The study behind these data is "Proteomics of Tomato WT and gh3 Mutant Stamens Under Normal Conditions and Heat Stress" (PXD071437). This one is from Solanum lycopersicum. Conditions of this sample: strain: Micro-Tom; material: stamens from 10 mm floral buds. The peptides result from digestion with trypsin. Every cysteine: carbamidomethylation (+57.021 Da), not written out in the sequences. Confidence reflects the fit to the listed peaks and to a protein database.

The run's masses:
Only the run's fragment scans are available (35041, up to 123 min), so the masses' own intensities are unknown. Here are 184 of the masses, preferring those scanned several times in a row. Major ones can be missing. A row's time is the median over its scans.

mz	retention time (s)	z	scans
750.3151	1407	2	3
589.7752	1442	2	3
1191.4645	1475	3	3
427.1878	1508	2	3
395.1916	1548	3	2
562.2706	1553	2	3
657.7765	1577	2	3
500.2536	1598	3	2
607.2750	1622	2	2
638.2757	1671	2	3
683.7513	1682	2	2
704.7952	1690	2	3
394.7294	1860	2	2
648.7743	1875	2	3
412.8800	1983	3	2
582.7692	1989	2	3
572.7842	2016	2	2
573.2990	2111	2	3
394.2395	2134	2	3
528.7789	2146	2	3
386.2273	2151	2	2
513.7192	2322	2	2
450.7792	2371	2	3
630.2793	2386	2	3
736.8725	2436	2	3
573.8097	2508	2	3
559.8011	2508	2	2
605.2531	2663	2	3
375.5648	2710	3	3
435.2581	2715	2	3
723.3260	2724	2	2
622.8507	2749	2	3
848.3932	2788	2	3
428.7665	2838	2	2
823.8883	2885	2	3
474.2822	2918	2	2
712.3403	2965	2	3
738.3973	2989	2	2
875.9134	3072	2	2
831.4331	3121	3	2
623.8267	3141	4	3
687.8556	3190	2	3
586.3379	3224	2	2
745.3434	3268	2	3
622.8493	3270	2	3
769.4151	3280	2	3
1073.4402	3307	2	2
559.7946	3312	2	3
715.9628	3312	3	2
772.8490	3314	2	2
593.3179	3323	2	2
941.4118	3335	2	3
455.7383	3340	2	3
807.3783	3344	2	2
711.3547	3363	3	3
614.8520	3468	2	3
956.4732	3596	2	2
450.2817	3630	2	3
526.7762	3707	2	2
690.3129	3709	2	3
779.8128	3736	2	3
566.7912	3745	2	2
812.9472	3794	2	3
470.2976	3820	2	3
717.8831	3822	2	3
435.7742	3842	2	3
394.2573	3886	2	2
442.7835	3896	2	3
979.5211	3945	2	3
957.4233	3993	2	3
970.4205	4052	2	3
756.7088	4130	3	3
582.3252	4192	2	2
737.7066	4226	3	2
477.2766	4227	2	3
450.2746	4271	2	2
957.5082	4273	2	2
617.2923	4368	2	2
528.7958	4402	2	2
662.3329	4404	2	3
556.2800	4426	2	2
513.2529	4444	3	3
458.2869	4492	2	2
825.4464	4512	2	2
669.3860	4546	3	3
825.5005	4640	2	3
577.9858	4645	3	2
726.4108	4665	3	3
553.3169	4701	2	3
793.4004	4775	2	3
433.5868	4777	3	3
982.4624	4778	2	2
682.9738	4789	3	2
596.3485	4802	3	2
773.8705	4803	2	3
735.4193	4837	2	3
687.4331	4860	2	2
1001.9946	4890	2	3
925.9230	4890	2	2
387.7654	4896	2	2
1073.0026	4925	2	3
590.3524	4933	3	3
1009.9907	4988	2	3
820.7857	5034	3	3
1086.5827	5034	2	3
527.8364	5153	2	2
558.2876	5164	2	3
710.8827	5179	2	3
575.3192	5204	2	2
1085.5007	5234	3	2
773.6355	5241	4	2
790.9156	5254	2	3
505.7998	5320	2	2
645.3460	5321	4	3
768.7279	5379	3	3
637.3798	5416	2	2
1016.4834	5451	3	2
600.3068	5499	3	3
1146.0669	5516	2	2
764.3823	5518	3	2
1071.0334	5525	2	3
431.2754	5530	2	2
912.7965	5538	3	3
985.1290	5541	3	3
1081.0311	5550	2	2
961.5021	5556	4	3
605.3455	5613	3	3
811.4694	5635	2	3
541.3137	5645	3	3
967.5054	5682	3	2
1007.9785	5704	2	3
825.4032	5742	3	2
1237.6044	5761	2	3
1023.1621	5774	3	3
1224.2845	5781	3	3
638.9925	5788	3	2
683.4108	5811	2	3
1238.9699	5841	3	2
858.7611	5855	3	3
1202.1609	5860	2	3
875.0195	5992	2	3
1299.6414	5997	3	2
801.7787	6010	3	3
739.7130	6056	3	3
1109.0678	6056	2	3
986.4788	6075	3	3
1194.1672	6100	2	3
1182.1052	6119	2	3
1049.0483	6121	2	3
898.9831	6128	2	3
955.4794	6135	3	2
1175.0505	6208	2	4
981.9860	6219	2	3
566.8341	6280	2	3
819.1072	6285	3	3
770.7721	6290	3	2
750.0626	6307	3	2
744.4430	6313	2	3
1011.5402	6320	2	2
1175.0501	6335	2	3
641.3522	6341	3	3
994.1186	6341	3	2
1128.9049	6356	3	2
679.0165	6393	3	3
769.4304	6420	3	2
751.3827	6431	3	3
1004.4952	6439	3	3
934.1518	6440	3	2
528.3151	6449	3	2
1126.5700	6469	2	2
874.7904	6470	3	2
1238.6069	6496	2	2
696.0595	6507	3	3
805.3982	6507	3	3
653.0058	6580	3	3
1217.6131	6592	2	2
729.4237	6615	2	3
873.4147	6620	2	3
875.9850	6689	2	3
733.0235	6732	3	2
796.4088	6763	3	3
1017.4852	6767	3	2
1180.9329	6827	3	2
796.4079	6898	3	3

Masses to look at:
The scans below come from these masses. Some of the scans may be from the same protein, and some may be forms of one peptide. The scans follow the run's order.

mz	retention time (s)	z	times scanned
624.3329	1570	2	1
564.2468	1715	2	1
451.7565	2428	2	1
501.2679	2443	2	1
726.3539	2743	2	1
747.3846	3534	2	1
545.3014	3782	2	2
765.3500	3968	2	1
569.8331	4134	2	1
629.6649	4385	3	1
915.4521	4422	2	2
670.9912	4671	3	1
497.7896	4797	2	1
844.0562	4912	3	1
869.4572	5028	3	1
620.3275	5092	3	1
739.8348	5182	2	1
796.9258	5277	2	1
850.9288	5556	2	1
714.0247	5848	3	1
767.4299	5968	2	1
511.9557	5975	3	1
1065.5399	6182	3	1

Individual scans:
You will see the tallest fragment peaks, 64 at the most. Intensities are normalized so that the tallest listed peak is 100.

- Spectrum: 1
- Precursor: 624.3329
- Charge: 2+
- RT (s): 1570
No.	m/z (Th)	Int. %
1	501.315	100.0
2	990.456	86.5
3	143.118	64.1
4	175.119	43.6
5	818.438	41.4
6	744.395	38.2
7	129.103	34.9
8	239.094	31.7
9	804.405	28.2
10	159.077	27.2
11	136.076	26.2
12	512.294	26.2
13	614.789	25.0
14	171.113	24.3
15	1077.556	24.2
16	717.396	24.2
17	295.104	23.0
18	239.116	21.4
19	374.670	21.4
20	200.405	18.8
Annotation:
- 143.118: a2
- 159.077: TG internal
- 171.113: b2
- 175.119: y1
- 501.315: y4
- 717.396: y6
- 818.438: y7
- 1077.556: y10
Best hit: GITGTTTDPTKR [90%]

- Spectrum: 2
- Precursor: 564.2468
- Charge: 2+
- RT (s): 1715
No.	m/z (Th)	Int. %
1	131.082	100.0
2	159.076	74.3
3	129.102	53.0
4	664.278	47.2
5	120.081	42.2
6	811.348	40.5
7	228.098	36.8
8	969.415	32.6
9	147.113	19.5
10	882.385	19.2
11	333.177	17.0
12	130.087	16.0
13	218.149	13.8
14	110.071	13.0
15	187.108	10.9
Annotation:
- 120.081: immonium F
- 129.102: y1-18
- 130.087: y1-17
- 131.082: a2
- 147.113: y1
- 159.076: b2
- 218.149: y2
- 228.098: b3-18
- 333.177: y3
- 664.278: y6
- 811.348: y7
- 882.385: y8
- 969.415: y9
Best hit: SASAFSEDDAK [99%]

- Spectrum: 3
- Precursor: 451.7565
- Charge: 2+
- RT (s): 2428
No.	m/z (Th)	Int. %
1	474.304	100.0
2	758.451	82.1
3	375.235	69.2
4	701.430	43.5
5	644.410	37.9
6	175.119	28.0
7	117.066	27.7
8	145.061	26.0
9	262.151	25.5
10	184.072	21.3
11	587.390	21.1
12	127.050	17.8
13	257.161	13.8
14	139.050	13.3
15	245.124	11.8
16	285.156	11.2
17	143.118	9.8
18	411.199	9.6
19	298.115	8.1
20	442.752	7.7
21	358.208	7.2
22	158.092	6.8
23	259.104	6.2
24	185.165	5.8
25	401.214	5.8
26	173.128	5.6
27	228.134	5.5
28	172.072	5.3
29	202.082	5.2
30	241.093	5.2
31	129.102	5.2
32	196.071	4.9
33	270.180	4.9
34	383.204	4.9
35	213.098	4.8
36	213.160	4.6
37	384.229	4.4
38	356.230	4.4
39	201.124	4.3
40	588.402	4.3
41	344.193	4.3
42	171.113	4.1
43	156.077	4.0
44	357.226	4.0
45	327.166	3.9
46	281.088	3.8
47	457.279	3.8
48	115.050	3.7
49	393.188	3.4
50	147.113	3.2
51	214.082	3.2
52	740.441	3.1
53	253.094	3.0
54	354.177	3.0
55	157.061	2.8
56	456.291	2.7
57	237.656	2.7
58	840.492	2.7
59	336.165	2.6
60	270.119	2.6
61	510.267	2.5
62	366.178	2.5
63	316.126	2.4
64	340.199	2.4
Annotation:
- 115.050: GG internal
- 117.066: a2
- 127.050: b2-18
- 143.118: GL-28 internal
- 145.061: b2
- 158.092: y1-17
- 171.113: GL internal
- 172.072: GGG internal
- 173.128: LS-28 internal
- 175.119: y1
- 184.072: b3-18
- 185.165: LV-28 internal
- 201.124: LS internal
- 202.082: b3
- 213.160: LV internal
- 228.134: GGL internal
- 241.093: b4-18
- 245.124: y2-17
- 259.104: b4
- 262.151: y2
- 270.180: GLV internal
- 285.156: GGGL internal
- 298.115: b5-18
- 316.126: b5
- 357.226: y3-18
- 358.208: y3-17
- 375.235: y3
- 411.199: b6-18
- 442.752: precursor-18^2
- 456.291: y4-18
- 457.279: y4-17
- 474.304: y4
- 510.267: b7-18
- 587.390: y5
- 644.410: y6
- 701.430: y7
- 740.441: y8-18
- 758.451: y8
Best hit: GSGGGLVLSR [99%]

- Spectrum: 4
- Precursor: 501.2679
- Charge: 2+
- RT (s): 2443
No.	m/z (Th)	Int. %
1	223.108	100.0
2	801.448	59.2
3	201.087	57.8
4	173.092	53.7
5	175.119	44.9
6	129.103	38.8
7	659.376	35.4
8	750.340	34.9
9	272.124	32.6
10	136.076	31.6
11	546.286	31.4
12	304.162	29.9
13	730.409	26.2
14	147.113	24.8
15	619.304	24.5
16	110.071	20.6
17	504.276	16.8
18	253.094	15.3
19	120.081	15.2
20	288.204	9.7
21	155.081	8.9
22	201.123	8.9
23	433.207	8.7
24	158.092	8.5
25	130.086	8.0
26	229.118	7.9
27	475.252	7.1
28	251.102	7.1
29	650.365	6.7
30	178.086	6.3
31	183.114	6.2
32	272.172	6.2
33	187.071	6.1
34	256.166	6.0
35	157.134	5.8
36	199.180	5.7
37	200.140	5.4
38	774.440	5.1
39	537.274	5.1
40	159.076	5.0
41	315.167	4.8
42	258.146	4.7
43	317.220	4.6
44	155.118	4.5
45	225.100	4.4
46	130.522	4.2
Annotation:
- 158.092: y1-17
- 173.092: a2
- 175.119: y1
- 201.087: b2
- 256.166: AAL internal
- 272.124: b3
- 304.162: y2
- 433.207: y3
- 546.286: y4
- 659.376: y5
- 730.409: y6
- 801.448: y7
Best hit: AEAALIEER [99%]

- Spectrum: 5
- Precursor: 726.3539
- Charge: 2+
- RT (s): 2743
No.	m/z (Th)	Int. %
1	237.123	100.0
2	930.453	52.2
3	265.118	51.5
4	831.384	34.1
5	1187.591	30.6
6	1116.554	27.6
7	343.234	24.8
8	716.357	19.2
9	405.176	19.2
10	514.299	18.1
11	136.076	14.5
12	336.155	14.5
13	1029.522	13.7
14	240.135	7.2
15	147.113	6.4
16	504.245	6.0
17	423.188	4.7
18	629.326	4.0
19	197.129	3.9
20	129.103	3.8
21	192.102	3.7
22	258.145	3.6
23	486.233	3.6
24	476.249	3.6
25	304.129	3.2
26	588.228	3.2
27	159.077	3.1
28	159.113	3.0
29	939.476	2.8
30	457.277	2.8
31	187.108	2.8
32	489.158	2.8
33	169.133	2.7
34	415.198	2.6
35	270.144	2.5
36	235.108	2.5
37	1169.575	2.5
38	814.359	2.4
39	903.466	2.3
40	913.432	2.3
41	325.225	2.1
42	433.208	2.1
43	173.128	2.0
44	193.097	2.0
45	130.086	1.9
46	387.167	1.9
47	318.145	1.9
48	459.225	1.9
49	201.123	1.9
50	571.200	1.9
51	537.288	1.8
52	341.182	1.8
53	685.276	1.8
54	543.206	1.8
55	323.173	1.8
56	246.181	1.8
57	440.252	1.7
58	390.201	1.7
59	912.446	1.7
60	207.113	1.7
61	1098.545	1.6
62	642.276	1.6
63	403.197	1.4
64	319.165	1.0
Annotation:
- 129.103: y1-18
- 130.086: y1-17
- 136.076: immonium Y
- 147.113: y1
- 159.077: AS internal
- 159.113: SV-28 internal
- 169.133: PV-28 internal
- 187.108: SV internal
- 197.129: PV internal
- 207.113: YA-28 internal
- 235.108: YA internal
- 237.123: a2
- 240.135: ASV-18 internal
- 246.181: y2
- 258.145: ASV internal
- 265.118: b2
- 318.145: b3-18
- 325.225: y3-18
- 336.155: b3
- 343.234: y3
- 405.176: b4-18
- 423.188: b4
- 440.252: y4-17
- 457.277: y4
- 504.245: b5-18
- 514.299: y5
- 629.326: y6
- 716.357: y7
- 814.359: y8-17
- 831.384: y8
- 912.446: y9-18
- 913.432: y9-17
- 930.453: y9
- 1029.522: y10
- 1098.545: y11-18
- 1116.554: y11
- 1169.575: y12-18
- 1187.591: y12
Best hit: TYASVVDSDGNPVK [99%]

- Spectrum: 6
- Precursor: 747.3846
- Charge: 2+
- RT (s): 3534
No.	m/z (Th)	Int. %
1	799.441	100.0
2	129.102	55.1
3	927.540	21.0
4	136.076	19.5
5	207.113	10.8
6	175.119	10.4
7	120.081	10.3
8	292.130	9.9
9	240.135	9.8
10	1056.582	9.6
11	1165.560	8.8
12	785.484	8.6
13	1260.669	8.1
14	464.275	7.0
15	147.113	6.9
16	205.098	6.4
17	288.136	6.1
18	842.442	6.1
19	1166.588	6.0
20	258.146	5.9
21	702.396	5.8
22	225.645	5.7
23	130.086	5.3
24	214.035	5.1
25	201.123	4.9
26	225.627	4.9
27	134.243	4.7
Annotation: none
Best hit: unknown

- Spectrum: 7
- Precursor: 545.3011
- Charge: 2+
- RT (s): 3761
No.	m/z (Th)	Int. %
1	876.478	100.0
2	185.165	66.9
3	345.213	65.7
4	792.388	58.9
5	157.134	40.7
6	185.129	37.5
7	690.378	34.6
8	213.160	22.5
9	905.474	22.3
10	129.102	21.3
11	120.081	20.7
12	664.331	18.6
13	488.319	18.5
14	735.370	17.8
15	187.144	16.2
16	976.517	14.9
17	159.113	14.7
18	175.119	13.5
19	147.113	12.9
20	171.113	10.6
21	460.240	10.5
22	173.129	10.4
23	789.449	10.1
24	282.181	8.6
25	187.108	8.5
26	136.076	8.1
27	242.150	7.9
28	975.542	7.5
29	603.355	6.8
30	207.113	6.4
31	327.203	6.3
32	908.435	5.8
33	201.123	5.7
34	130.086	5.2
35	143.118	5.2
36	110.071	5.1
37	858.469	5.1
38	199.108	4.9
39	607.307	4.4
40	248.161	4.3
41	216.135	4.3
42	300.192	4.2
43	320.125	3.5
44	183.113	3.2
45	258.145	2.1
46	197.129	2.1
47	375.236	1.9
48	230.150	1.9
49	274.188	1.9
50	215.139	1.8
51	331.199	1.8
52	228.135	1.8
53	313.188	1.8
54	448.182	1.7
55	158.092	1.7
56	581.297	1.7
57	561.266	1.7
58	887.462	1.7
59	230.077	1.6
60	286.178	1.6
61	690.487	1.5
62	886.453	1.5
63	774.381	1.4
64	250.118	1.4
Annotation:
- 120.081: immonium F
- 129.102: y1-18
- 130.086: y1-17
- 143.118: LG-28 internal
- 147.113: y1
- 157.134: a2
- 171.113: LG internal
- 185.129: b2
- 199.108: PT internal
- 230.150: y2-18
- 242.150: ALG internal
- 248.161: y2
- 313.188: ALGA internal
- 320.125: GFD internal
- 327.203: y3-18
- 345.213: y3
- 460.240: y4
- 607.307: y5
- 664.331: y6
- 735.370: y7
- 774.381: y8-18
- 792.388: y8
- 887.462: y9-18
- 905.474: y9
- 976.517: y10
Best hit: LALGAGFDPTK [99%]

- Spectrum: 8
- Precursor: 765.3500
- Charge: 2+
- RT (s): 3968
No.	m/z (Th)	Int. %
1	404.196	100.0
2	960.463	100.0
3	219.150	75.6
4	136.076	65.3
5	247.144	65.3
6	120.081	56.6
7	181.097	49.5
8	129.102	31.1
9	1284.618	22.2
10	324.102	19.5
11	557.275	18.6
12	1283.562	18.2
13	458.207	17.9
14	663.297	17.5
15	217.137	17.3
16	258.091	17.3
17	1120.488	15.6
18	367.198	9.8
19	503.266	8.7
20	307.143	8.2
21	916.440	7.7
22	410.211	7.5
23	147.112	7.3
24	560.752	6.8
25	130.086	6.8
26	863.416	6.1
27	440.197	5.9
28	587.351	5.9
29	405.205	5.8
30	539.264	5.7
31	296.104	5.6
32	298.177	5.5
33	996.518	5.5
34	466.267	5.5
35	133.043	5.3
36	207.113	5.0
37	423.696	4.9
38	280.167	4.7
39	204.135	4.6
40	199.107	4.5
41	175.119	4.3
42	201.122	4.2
Annotation:
- 120.081: immonium F
- 129.102: y1-18
- 130.086: y1-17
- 133.043: immonium C(cam)
- 136.076: immonium Y
- 147.112: y1
- 201.122: SL internal
- 219.150: a2
- 247.144: b2
- 258.091: CP internal
- 280.167: PSL-18 internal
- 298.177: PSL internal
- 307.143: y2
- 324.102: YC internal
- 404.196: y3
- 410.211: b3
- 423.696: y7-17^2
- 458.207: CPSL internal
- 503.266: y4
- 557.275: PSLCV internal
- 560.752: y9^2
- 663.297: y5
- 863.416: y7
- 960.463: y8
- 1120.488: y9
- 1283.562: y10
Best hit: FVYCPSLCVPCK [99%]

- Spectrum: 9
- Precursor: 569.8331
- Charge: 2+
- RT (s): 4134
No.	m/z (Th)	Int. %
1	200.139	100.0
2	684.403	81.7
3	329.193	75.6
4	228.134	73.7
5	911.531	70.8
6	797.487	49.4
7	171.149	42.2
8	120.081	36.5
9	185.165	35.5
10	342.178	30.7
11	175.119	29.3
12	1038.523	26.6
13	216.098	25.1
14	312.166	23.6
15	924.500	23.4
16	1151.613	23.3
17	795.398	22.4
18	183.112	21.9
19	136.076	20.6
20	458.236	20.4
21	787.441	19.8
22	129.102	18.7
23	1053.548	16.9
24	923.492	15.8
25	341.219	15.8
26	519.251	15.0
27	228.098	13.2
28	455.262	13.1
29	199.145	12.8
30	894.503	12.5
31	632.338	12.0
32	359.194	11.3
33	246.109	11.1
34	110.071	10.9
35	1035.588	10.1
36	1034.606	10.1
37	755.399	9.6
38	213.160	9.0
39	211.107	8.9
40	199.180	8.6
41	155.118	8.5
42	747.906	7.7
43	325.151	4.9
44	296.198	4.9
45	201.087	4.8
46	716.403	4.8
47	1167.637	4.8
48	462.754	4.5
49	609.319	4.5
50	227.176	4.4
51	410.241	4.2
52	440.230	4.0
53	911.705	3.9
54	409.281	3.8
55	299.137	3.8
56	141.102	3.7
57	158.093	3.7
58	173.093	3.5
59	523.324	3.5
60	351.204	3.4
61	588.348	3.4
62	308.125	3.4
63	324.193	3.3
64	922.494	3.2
Annotation:
- 158.093: y1-17
- 175.119: y1
- 199.180: LI-28 internal
- 200.139: a2
- 211.107: b2-17
- 227.176: LI internal
- 228.134: b2
- 312.166: y3-17
- 325.151: b3-17
- 329.193: y3
- 341.219: LNL internal
- 342.178: b3
- 440.230: y4-18
- 455.262: b4
- 458.236: y4
- 684.403: y6
- 797.487: y7
- 894.503: y8-17
- 911.531: y8
Best hit: NLNLIIEPGR [99%]

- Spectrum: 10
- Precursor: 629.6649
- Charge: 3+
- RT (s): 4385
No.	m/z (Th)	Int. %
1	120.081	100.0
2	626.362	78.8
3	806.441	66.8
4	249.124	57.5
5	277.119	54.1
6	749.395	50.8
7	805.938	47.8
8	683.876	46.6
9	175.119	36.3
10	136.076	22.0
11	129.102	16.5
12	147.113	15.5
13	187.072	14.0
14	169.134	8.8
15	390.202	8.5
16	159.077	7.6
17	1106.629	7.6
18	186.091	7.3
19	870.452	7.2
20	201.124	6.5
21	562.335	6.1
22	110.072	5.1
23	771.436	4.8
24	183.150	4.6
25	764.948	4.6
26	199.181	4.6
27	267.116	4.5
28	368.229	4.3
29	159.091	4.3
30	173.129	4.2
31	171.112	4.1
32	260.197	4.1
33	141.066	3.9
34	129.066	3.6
Annotation:
- 120.081: immonium F
- 129.066: GA internal
- 159.077: GE-28 internal
- 173.129: SI-28 internal
- 175.119: y1
- 187.072: GE internal
- 201.124: SI internal
- 249.124: a2
- 277.119: b2
- 368.229: y3-17
- 390.202: b3
- 562.335: y10^2
- 626.362: y12^2
- 683.876: y13^2
- 749.395: y14^2
- 771.436: y7
- 805.938: y15^2
- 806.441: y15^2 iso1
- 870.452: y16^2
- 1106.629: y10-17
Best hit: FELMDGAPVRGESIPIR [99%]

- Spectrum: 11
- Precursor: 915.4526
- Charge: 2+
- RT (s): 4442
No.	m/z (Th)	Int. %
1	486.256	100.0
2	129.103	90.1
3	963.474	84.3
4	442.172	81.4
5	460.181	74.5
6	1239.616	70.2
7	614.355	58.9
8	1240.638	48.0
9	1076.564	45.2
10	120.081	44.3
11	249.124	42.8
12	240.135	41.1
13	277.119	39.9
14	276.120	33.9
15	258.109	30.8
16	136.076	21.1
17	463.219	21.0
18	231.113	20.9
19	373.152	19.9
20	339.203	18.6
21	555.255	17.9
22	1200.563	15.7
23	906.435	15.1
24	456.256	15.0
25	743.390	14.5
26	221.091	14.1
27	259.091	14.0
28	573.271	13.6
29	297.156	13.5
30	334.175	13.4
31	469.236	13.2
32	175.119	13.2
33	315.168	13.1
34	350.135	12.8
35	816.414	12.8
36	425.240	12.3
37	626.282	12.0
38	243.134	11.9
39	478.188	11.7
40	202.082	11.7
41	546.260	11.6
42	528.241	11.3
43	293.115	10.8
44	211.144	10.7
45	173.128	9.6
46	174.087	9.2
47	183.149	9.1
Annotation: none
Best hit: no confident match

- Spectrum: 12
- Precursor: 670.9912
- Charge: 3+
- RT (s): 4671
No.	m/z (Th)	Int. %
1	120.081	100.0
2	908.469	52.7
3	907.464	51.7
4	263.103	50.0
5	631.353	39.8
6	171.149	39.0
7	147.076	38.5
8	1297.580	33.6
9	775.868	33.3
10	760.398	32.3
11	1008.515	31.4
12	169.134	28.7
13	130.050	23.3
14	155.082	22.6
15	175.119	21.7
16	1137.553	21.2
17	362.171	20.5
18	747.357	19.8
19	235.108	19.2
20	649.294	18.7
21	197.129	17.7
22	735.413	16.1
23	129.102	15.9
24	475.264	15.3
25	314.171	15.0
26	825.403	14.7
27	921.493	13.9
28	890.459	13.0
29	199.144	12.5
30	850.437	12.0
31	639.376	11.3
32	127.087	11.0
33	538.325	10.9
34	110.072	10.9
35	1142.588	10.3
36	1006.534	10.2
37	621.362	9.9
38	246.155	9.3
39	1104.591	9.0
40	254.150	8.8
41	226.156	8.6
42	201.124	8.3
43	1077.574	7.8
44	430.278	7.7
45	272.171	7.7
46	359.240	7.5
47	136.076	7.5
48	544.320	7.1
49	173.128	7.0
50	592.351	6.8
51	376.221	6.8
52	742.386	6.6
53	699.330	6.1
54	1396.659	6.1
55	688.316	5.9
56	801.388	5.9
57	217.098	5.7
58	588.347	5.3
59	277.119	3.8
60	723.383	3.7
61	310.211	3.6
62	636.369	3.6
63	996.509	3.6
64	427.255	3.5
Annotation:
- 120.081: immonium F
- 127.087: GP-28 internal
- 155.082: GP internal
- 171.149: VV-28 internal
- 175.119: y1
- 199.144: VV internal
- 235.108: a2
- 254.150: VGP internal
- 263.103: b2
- 314.171: DVV internal
- 362.171: b3
- 475.264: y4
- 588.347: y5
- 649.294: y11^2
- 735.413: y6
- 747.357: y13^2
- 775.868: y14^2
- 825.403: y15^2
- 850.437: y7
- 921.493: y8
- 1008.515: y9
- 1137.553: y10
- 1297.580: y11
- 1396.659: y12
Best hit: FDVVGPVCESADFLGKDR [99%]
Probable co-eluting peptide: VPVLETPDGPVFESNAIAR, charge 3, m/z 671.02; its peaks: b2 197.129, y2 246.155, y3 359.240, y4 430.278, b5 538.325, y5 544.320, y6 631.353, b6 639.376, y7 760.398, y8 907.464, b9 908.469, y9 1006.534, b11 1104.591

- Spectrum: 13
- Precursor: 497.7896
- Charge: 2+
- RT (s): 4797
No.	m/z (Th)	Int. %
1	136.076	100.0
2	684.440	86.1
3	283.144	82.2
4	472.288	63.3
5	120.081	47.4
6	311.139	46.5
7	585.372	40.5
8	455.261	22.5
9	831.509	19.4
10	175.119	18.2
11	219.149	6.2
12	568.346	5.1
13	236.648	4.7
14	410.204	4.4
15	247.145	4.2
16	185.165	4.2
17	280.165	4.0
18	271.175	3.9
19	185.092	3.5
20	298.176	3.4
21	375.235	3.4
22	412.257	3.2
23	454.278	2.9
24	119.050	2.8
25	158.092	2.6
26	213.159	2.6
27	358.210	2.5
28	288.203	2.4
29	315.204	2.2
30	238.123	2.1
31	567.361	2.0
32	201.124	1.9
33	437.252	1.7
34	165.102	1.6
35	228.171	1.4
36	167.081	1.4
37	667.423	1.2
Annotation:
- 120.081: immonium F
- 136.076: immonium Y
- 158.092: y1-17
- 167.081: PS-18 internal
- 175.119: y1
- 185.092: PS internal
- 185.165: VL-28 internal
- 201.124: SL internal
- 213.159: VL internal
- 219.149: FV-28 internal
- 236.648: y4^2
- 247.145: FV internal
- 271.175: y2-17
- 280.165: LPS-18 internal
- 283.144: a2
- 288.203: y2
- 298.176: LPS internal
- 311.139: b2
- 358.210: y3-17
- 375.235: y3
- 410.204: b3
- 454.278: y4-18
- 455.261: y4-17
- 472.288: y4
- 567.361: y5-18
- 568.346: y5-17
- 585.372: y5
- 684.440: y6
- 831.509: y7
Best hit: YFVLPSLR [99%]

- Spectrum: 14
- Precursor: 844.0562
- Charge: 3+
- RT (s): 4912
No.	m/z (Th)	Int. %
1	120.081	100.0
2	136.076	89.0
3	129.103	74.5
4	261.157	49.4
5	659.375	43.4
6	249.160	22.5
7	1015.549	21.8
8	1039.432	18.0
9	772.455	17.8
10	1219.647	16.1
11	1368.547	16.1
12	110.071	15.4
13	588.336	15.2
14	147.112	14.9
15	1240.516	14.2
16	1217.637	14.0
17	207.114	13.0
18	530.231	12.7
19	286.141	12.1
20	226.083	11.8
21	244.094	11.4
Annotation:
- 110.071: immonium H
- 120.081: immonium F
- 129.103: y1-18
- 136.076: immonium Y
- 147.112: y1
- 244.094: DQ internal
- 249.160: a2
- 261.157: y2
- 286.141: ADV internal
- 588.336: y5
- 659.375: y6
- 772.455: y7
- 1015.549: y9
- 1039.432: b8
- 1219.647: y11
- 1368.547: b12
Best hit: YIDMHTDYSGQGFDQLADVINK [90%]

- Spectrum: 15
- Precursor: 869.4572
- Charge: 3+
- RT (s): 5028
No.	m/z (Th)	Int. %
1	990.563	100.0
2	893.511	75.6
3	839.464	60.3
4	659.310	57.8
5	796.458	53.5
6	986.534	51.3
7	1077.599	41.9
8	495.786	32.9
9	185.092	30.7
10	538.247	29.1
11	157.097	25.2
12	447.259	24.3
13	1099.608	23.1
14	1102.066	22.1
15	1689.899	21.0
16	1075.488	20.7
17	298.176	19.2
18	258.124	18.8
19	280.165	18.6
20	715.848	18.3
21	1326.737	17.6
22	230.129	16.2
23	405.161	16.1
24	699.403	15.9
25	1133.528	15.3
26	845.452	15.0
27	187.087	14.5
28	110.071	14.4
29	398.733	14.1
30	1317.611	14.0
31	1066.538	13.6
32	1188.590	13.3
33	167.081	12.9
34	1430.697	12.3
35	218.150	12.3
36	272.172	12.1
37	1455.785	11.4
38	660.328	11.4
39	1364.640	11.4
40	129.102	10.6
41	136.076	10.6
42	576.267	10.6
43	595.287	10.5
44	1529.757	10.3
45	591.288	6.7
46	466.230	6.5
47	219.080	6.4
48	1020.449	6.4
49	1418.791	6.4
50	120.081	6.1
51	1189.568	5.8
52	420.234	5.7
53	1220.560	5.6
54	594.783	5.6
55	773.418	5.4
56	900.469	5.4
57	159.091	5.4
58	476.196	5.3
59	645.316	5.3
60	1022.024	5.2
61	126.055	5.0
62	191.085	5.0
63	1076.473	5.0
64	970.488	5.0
Annotation:
- 110.071: immonium H
- 129.102: y1-18
- 136.076: immonium Y
- 157.097: a2
- 167.081: b2-18
- 185.092: b2
- 218.150: y2
- 280.165: b3-18
- 298.176: b3
- 398.733: y8^2
- 447.259: y9^2
- 466.230: PPEAA internal
- 495.786: y10^2
- 538.247: b9^2
- 576.267: b5
- 594.783: b10^2
- 659.310: b11^2
- 699.403: y7
- 715.848: b12^2
- 796.458: y8
- 893.511: y9
- 990.563: y10
- 1075.488: b9
- 1077.599: y11
- 1317.611: b11
- 1418.791: y14
- 1430.697: b12
- 1529.757: b13
Best hit: PSLYDAYQHIELVSPPPPEAAIAK [99%]

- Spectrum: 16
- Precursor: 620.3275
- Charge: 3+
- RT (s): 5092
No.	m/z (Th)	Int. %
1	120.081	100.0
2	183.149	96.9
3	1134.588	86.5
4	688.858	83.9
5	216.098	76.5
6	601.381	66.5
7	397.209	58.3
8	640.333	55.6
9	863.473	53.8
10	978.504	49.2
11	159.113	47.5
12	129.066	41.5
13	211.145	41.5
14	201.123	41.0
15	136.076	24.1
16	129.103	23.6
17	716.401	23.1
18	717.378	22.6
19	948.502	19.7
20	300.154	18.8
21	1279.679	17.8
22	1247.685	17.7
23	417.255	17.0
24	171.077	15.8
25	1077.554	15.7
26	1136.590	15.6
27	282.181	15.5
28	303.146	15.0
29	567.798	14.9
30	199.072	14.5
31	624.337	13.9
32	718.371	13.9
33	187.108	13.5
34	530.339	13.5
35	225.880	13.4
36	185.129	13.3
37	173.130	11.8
Annotation:
- 120.081: immonium F
- 129.103: y1-18
- 183.149: PL-28 internal
- 185.129: LA internal
- 199.072: b2-17
- 211.145: PL internal
- 216.098: b2
- 282.181: PLA internal
- 300.154: LAD internal
- 397.209: PLAD internal
- 417.255: y3
- 530.339: y4
- 567.798: y10^2
- 601.381: y5
- 624.337: y11^2
- 716.401: y6
- 717.378: y13^2
- 863.473: y7
- 978.504: y8
- 1077.554: y9
- 1134.588: y10
- 1247.685: y11
Best hit: TNPLADIGVDFDAINRK [99%]

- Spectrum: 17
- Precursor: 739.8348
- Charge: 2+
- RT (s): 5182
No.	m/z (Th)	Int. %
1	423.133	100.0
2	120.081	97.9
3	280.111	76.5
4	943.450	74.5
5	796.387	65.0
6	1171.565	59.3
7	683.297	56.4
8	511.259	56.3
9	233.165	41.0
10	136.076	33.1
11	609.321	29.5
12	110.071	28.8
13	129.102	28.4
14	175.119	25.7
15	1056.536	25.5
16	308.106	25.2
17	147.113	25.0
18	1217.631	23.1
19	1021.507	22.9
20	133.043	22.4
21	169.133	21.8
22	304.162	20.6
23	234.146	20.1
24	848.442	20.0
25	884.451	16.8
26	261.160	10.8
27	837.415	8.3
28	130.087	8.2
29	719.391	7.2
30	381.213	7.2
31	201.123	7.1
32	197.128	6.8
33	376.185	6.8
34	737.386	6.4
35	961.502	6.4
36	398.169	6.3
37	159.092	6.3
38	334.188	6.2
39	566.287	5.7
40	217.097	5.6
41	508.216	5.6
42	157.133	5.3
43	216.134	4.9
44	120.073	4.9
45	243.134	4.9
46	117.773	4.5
Annotation:
- 120.081: immonium F
- 133.043: a1
- 136.076: immonium Y
- 175.119: y1
- 201.123: IS internal
- 233.165: LF-28 internal
- 261.160: LF internal
- 280.111: a2
- 304.162: y2
- 308.106: b2
- 376.185: FDL internal
- 423.133: b3
- 511.259: FISY internal
- 796.387: y6
- 943.450: y7
- 1056.536: y8
- 1171.565: y9
Best hit: CFDLFISYEER [99%]

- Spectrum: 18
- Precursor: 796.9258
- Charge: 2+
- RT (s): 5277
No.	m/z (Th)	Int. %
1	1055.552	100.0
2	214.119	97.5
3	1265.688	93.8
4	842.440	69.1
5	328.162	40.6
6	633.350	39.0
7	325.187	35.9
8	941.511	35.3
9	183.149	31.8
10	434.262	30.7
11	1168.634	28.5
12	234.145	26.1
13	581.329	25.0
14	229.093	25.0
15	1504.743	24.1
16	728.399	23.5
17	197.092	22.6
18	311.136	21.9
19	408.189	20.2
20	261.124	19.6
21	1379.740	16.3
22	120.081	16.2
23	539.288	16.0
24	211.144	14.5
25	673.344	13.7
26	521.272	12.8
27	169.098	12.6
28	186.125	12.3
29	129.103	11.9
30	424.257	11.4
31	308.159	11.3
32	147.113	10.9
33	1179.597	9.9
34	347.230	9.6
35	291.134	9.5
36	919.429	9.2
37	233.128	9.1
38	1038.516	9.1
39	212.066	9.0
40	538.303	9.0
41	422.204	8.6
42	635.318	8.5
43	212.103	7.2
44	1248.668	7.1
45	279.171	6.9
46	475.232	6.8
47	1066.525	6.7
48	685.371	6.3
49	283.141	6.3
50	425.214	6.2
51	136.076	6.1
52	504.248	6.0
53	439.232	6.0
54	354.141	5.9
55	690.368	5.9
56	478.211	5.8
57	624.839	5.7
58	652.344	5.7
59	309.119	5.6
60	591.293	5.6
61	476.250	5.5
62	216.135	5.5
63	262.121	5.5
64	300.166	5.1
Annotation:
- 120.081: immonium F
- 129.103: y1-18
- 147.113: y1
- 183.149: PI-28 internal
- 186.125: a2
- 197.092: b2-17
- 211.144: PI internal
- 212.103: NP internal
- 214.119: b2
- 216.135: y2-18
- 229.093: NN internal
- 234.145: y2
- 262.121: NF internal
- 300.166: a3
- 311.136: b3-17
- 325.187: NPI internal
- 328.162: b3
- 347.230: y3
- 408.189: b4-17
- 424.257: PINV internal
- 425.214: b4
- 434.262: y4
- 439.232: NNPI internal
- 475.232: NVNF internal
- 521.272: b5-17
- 538.303: b5
- 581.329: y5
- 624.839: y11-17^2
- 633.350: y11^2
- 635.318: b6-17
- 652.344: b6
- 685.371: PINVNF internal
- 690.368: y12^2
- 728.399: y6
- 842.440: y7
- 941.511: y8
- 1038.516: y9-17
- 1055.552: y9
- 1168.634: y10
- 1248.668: y11-17
- 1265.688: y11
- 1379.740: y12
Best hit: VNNPINVNFFSLSK [99%]

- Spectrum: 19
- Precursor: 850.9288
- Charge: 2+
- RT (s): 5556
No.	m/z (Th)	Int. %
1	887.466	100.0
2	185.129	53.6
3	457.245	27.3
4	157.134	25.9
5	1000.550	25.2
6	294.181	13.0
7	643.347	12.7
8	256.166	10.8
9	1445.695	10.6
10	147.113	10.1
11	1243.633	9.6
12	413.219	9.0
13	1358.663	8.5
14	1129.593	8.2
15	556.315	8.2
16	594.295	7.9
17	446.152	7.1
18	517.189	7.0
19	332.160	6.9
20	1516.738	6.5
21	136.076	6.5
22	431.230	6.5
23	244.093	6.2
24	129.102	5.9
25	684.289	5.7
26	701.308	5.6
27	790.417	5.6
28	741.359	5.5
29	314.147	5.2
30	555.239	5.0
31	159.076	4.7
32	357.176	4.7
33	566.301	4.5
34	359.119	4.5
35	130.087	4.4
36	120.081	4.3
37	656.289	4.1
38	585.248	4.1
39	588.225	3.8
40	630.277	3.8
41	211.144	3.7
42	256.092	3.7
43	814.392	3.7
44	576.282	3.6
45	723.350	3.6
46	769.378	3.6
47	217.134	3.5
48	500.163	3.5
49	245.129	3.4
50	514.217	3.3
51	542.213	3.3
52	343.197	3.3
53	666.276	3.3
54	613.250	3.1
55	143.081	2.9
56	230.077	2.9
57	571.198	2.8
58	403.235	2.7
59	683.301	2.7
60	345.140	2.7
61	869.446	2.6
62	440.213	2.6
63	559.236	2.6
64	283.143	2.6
Annotation:
- 120.081: immonium F
- 129.102: y1-18
- 130.087: y1-17
- 136.076: immonium Y
- 143.081: AA internal
- 147.113: y1
- 157.134: a2
- 159.076: AS internal
- 185.129: b2
- 211.144: LP internal
- 217.134: PF-28 internal
- 230.077: DN internal
- 244.093: NE internal
- 245.129: PF internal
- 256.166: b3
- 294.181: y2
- 314.147: PFS-18 internal
- 332.160: PFS internal
- 343.197: b4
- 345.140: AASD internal
- 357.176: NEL internal
- 359.119: DNE internal
- 431.230: PFSV internal
- 440.213: b5-18
- 446.152: SDNE internal
- 457.245: y3
- 555.239: b6-17
- 556.315: y4
- 594.295: PFSVY internal
- 643.347: y5
- 683.301: b7-18
- 684.289: b7-17
- 701.308: b7
- 723.350: y12^2
- 741.359: PFSVYF internal
- 790.417: y6
- 814.392: b8
- 887.466: y7
- 1000.550: y8
- 1129.593: y9
- 1243.633: y10
- 1358.663: y11
- 1445.695: y12
- 1516.738: y13
Best hit: LAASDNELPFSVYFK [99%]

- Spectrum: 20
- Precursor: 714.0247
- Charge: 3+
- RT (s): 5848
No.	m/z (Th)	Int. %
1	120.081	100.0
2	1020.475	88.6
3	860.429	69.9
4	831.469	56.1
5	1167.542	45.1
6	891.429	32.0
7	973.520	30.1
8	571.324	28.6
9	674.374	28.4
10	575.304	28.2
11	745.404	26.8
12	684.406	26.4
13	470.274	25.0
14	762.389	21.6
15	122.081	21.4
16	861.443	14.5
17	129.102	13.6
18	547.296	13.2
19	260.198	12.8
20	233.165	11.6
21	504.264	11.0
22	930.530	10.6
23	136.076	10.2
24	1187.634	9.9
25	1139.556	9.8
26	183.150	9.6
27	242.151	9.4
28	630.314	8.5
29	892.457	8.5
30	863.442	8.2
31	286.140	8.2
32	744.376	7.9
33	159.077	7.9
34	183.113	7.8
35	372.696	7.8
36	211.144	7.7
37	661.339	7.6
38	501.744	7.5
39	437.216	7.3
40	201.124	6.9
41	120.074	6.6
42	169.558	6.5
Annotation: none
Best hit: no reliable match
Seems to contain ions of: SALQTEPIIEQVFLTPTPR, charge 3, m/z 714.06; its peaks: b2 159.077, y4 470.274, y5 571.324, b6 630.314, y6 684.406, y7 831.469, y10 1187.634

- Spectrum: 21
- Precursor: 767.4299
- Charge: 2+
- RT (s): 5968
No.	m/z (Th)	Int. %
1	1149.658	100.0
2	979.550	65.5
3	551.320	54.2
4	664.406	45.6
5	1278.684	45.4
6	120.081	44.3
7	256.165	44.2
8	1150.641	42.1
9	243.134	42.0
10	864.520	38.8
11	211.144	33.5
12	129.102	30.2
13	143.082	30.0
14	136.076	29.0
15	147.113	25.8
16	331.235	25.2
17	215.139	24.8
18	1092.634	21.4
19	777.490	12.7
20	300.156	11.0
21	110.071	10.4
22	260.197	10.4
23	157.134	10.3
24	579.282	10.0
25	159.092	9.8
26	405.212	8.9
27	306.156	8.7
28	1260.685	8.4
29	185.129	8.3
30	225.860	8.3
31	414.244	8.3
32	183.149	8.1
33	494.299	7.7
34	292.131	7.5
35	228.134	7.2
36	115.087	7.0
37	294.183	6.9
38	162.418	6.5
Annotation:
- 115.087: a2
- 129.102: y1-18
- 136.076: immonium Y
- 143.082: b2
- 147.113: y1
- 157.134: AL-28 internal
- 185.129: AL internal
- 215.139: LE-28 internal
- 243.134: LE internal
- 256.165: b3
- 260.197: y2
- 292.131: GYA internal
- 300.156: LEG internal
- 331.235: y3
- 405.212: IGYA internal
- 494.299: y4
- 551.320: y5
- 664.406: y6
- 777.490: y7
- 864.520: y8
- 979.550: y9
- 1092.634: y10
- 1149.658: y11
- 1260.685: y12-18
Best hit: AALEGLDSIIGYAIK [99%]

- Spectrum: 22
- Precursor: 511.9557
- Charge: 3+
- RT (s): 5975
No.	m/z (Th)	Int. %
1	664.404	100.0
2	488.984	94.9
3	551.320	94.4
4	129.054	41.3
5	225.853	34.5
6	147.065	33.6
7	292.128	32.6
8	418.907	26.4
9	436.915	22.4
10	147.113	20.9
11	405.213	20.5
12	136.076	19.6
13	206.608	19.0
The same neutral mass as scan 21, at another charge and at about the same time. Shared peaks include that scan's y1, y5 and y6.
Annotation:
- 136.076: immonium Y
- 147.113: y1
- 292.128: GYA internal
- 405.213: IGYA internal
- 551.320: y5
- 664.404: y6
Best hit: AALEGLDSIIGYAIK [60%]

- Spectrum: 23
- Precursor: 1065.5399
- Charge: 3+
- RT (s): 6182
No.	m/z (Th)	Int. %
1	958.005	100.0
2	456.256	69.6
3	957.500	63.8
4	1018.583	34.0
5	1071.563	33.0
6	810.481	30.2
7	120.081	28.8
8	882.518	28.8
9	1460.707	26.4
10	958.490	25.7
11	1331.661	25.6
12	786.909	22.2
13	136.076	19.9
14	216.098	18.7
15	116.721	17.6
Annotation:
- 120.081: immonium F
- 136.076: immonium Y
- 216.098: b2
- 456.256: y4
- 786.909: y14^2
- 810.481: y8
- 957.500: y19^2
- 958.005: y19^2 iso1
- 1018.583: y10
Best hit: SQGFEIDYLNIGGGLGIDYYHAGAILPSPR isolated at M+1 [55%]

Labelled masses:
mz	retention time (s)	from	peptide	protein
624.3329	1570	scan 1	GITGTTTDPTKR	DHFR domain-containing protein (A0A3Q7EUX7)
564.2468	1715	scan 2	SASAFSEDDAK	Ribosome-recycling factor, chloroplastic (A0A3Q7JI87)
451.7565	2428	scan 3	GSGGGLVLSR	Uncharacterized protein (Q40129)
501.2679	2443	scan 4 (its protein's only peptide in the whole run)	AEAALIEER	Uncharacterized protein (A0A3Q7EP51) (rests on one peptide)
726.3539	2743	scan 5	TYASVVDSDGNPVK	Uncharacterized protein (Q40129)
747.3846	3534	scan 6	not assigned	-
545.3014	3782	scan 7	LALGAGFDPTK	DHFR domain-containing protein (A0A3Q7EUX7)
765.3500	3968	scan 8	FVYCPSLCVPCK	Uncharacterized protein (Q40129)
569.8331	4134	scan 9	NLNLIIEPGR	DHFR domain-containing protein (A0A3Q7EUX7)
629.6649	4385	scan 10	FELMDGAPVRGESIPIR	Vacuolar protein sorting-associated protein 26A (A0A3Q7G4Q5)
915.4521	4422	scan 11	not assigned	-
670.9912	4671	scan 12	FDVVGPVCESADFLGKDR	DHFR domain-containing protein (A0A3Q7EUX7)
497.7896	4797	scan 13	YFVLPSLR	Uncharacterized protein (Q40129)
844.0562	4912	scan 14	YIDMHTDYSGQGFDQLADVINK	DHFR domain-containing protein (A0A3Q7EUX7)
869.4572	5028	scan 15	PSLYDAYQHIELVSPPPPEAAIAK	DHFR domain-containing protein (A0A3Q7EUX7)
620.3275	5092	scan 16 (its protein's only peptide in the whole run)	TNPLADIGVDFDAINRK	WW domain-containing protein (A0A3Q7I945) (rests on one peptide)
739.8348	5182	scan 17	CFDLFISYEER	Uncharacterized protein (Q40129)
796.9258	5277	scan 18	VNNPINVNFFSLSK	Uncharacterized protein (Q40129)
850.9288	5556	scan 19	LAASDNELPFSVYFK	Uncharacterized protein (Q40129)
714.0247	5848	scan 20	not assigned	-
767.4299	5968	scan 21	AALEGLDSIIGYAIK	DHFR domain-containing protein (A0A3Q7EUX7)
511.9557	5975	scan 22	AALEGLDSIIGYAIK (uncertain)	DHFR domain-containing protein (A0A3Q7EUX7), if the peptide is right
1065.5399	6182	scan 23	SQGFEIDYLNIGGGLGIDYYHAGAILPSPR isolated at M+1 (uncertain)	DHFR domain-containing protein (A0A3Q7EUX7), if the peptide is right

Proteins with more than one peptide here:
- Scans 1, 7, 9, 12, 14, 15 and 21: 7 peptides of DHFR domain-containing protein (A0A3Q7EUX7). These scans cover residues 107-121, 149-159, 330-339, 376-417, 623-634 and 913-934 of its 1080 residues. Scans 22 and 23 may belong here too.
- Scans 3, 5, 8, 13, 17, 18 and 19: 7 peptides of Uncharacterized protein (LOC544001, Q40129). These scans cover residues 40-53, 58-75, 117-130, 176-187, 190-200 and 208-222 of its 225 residues.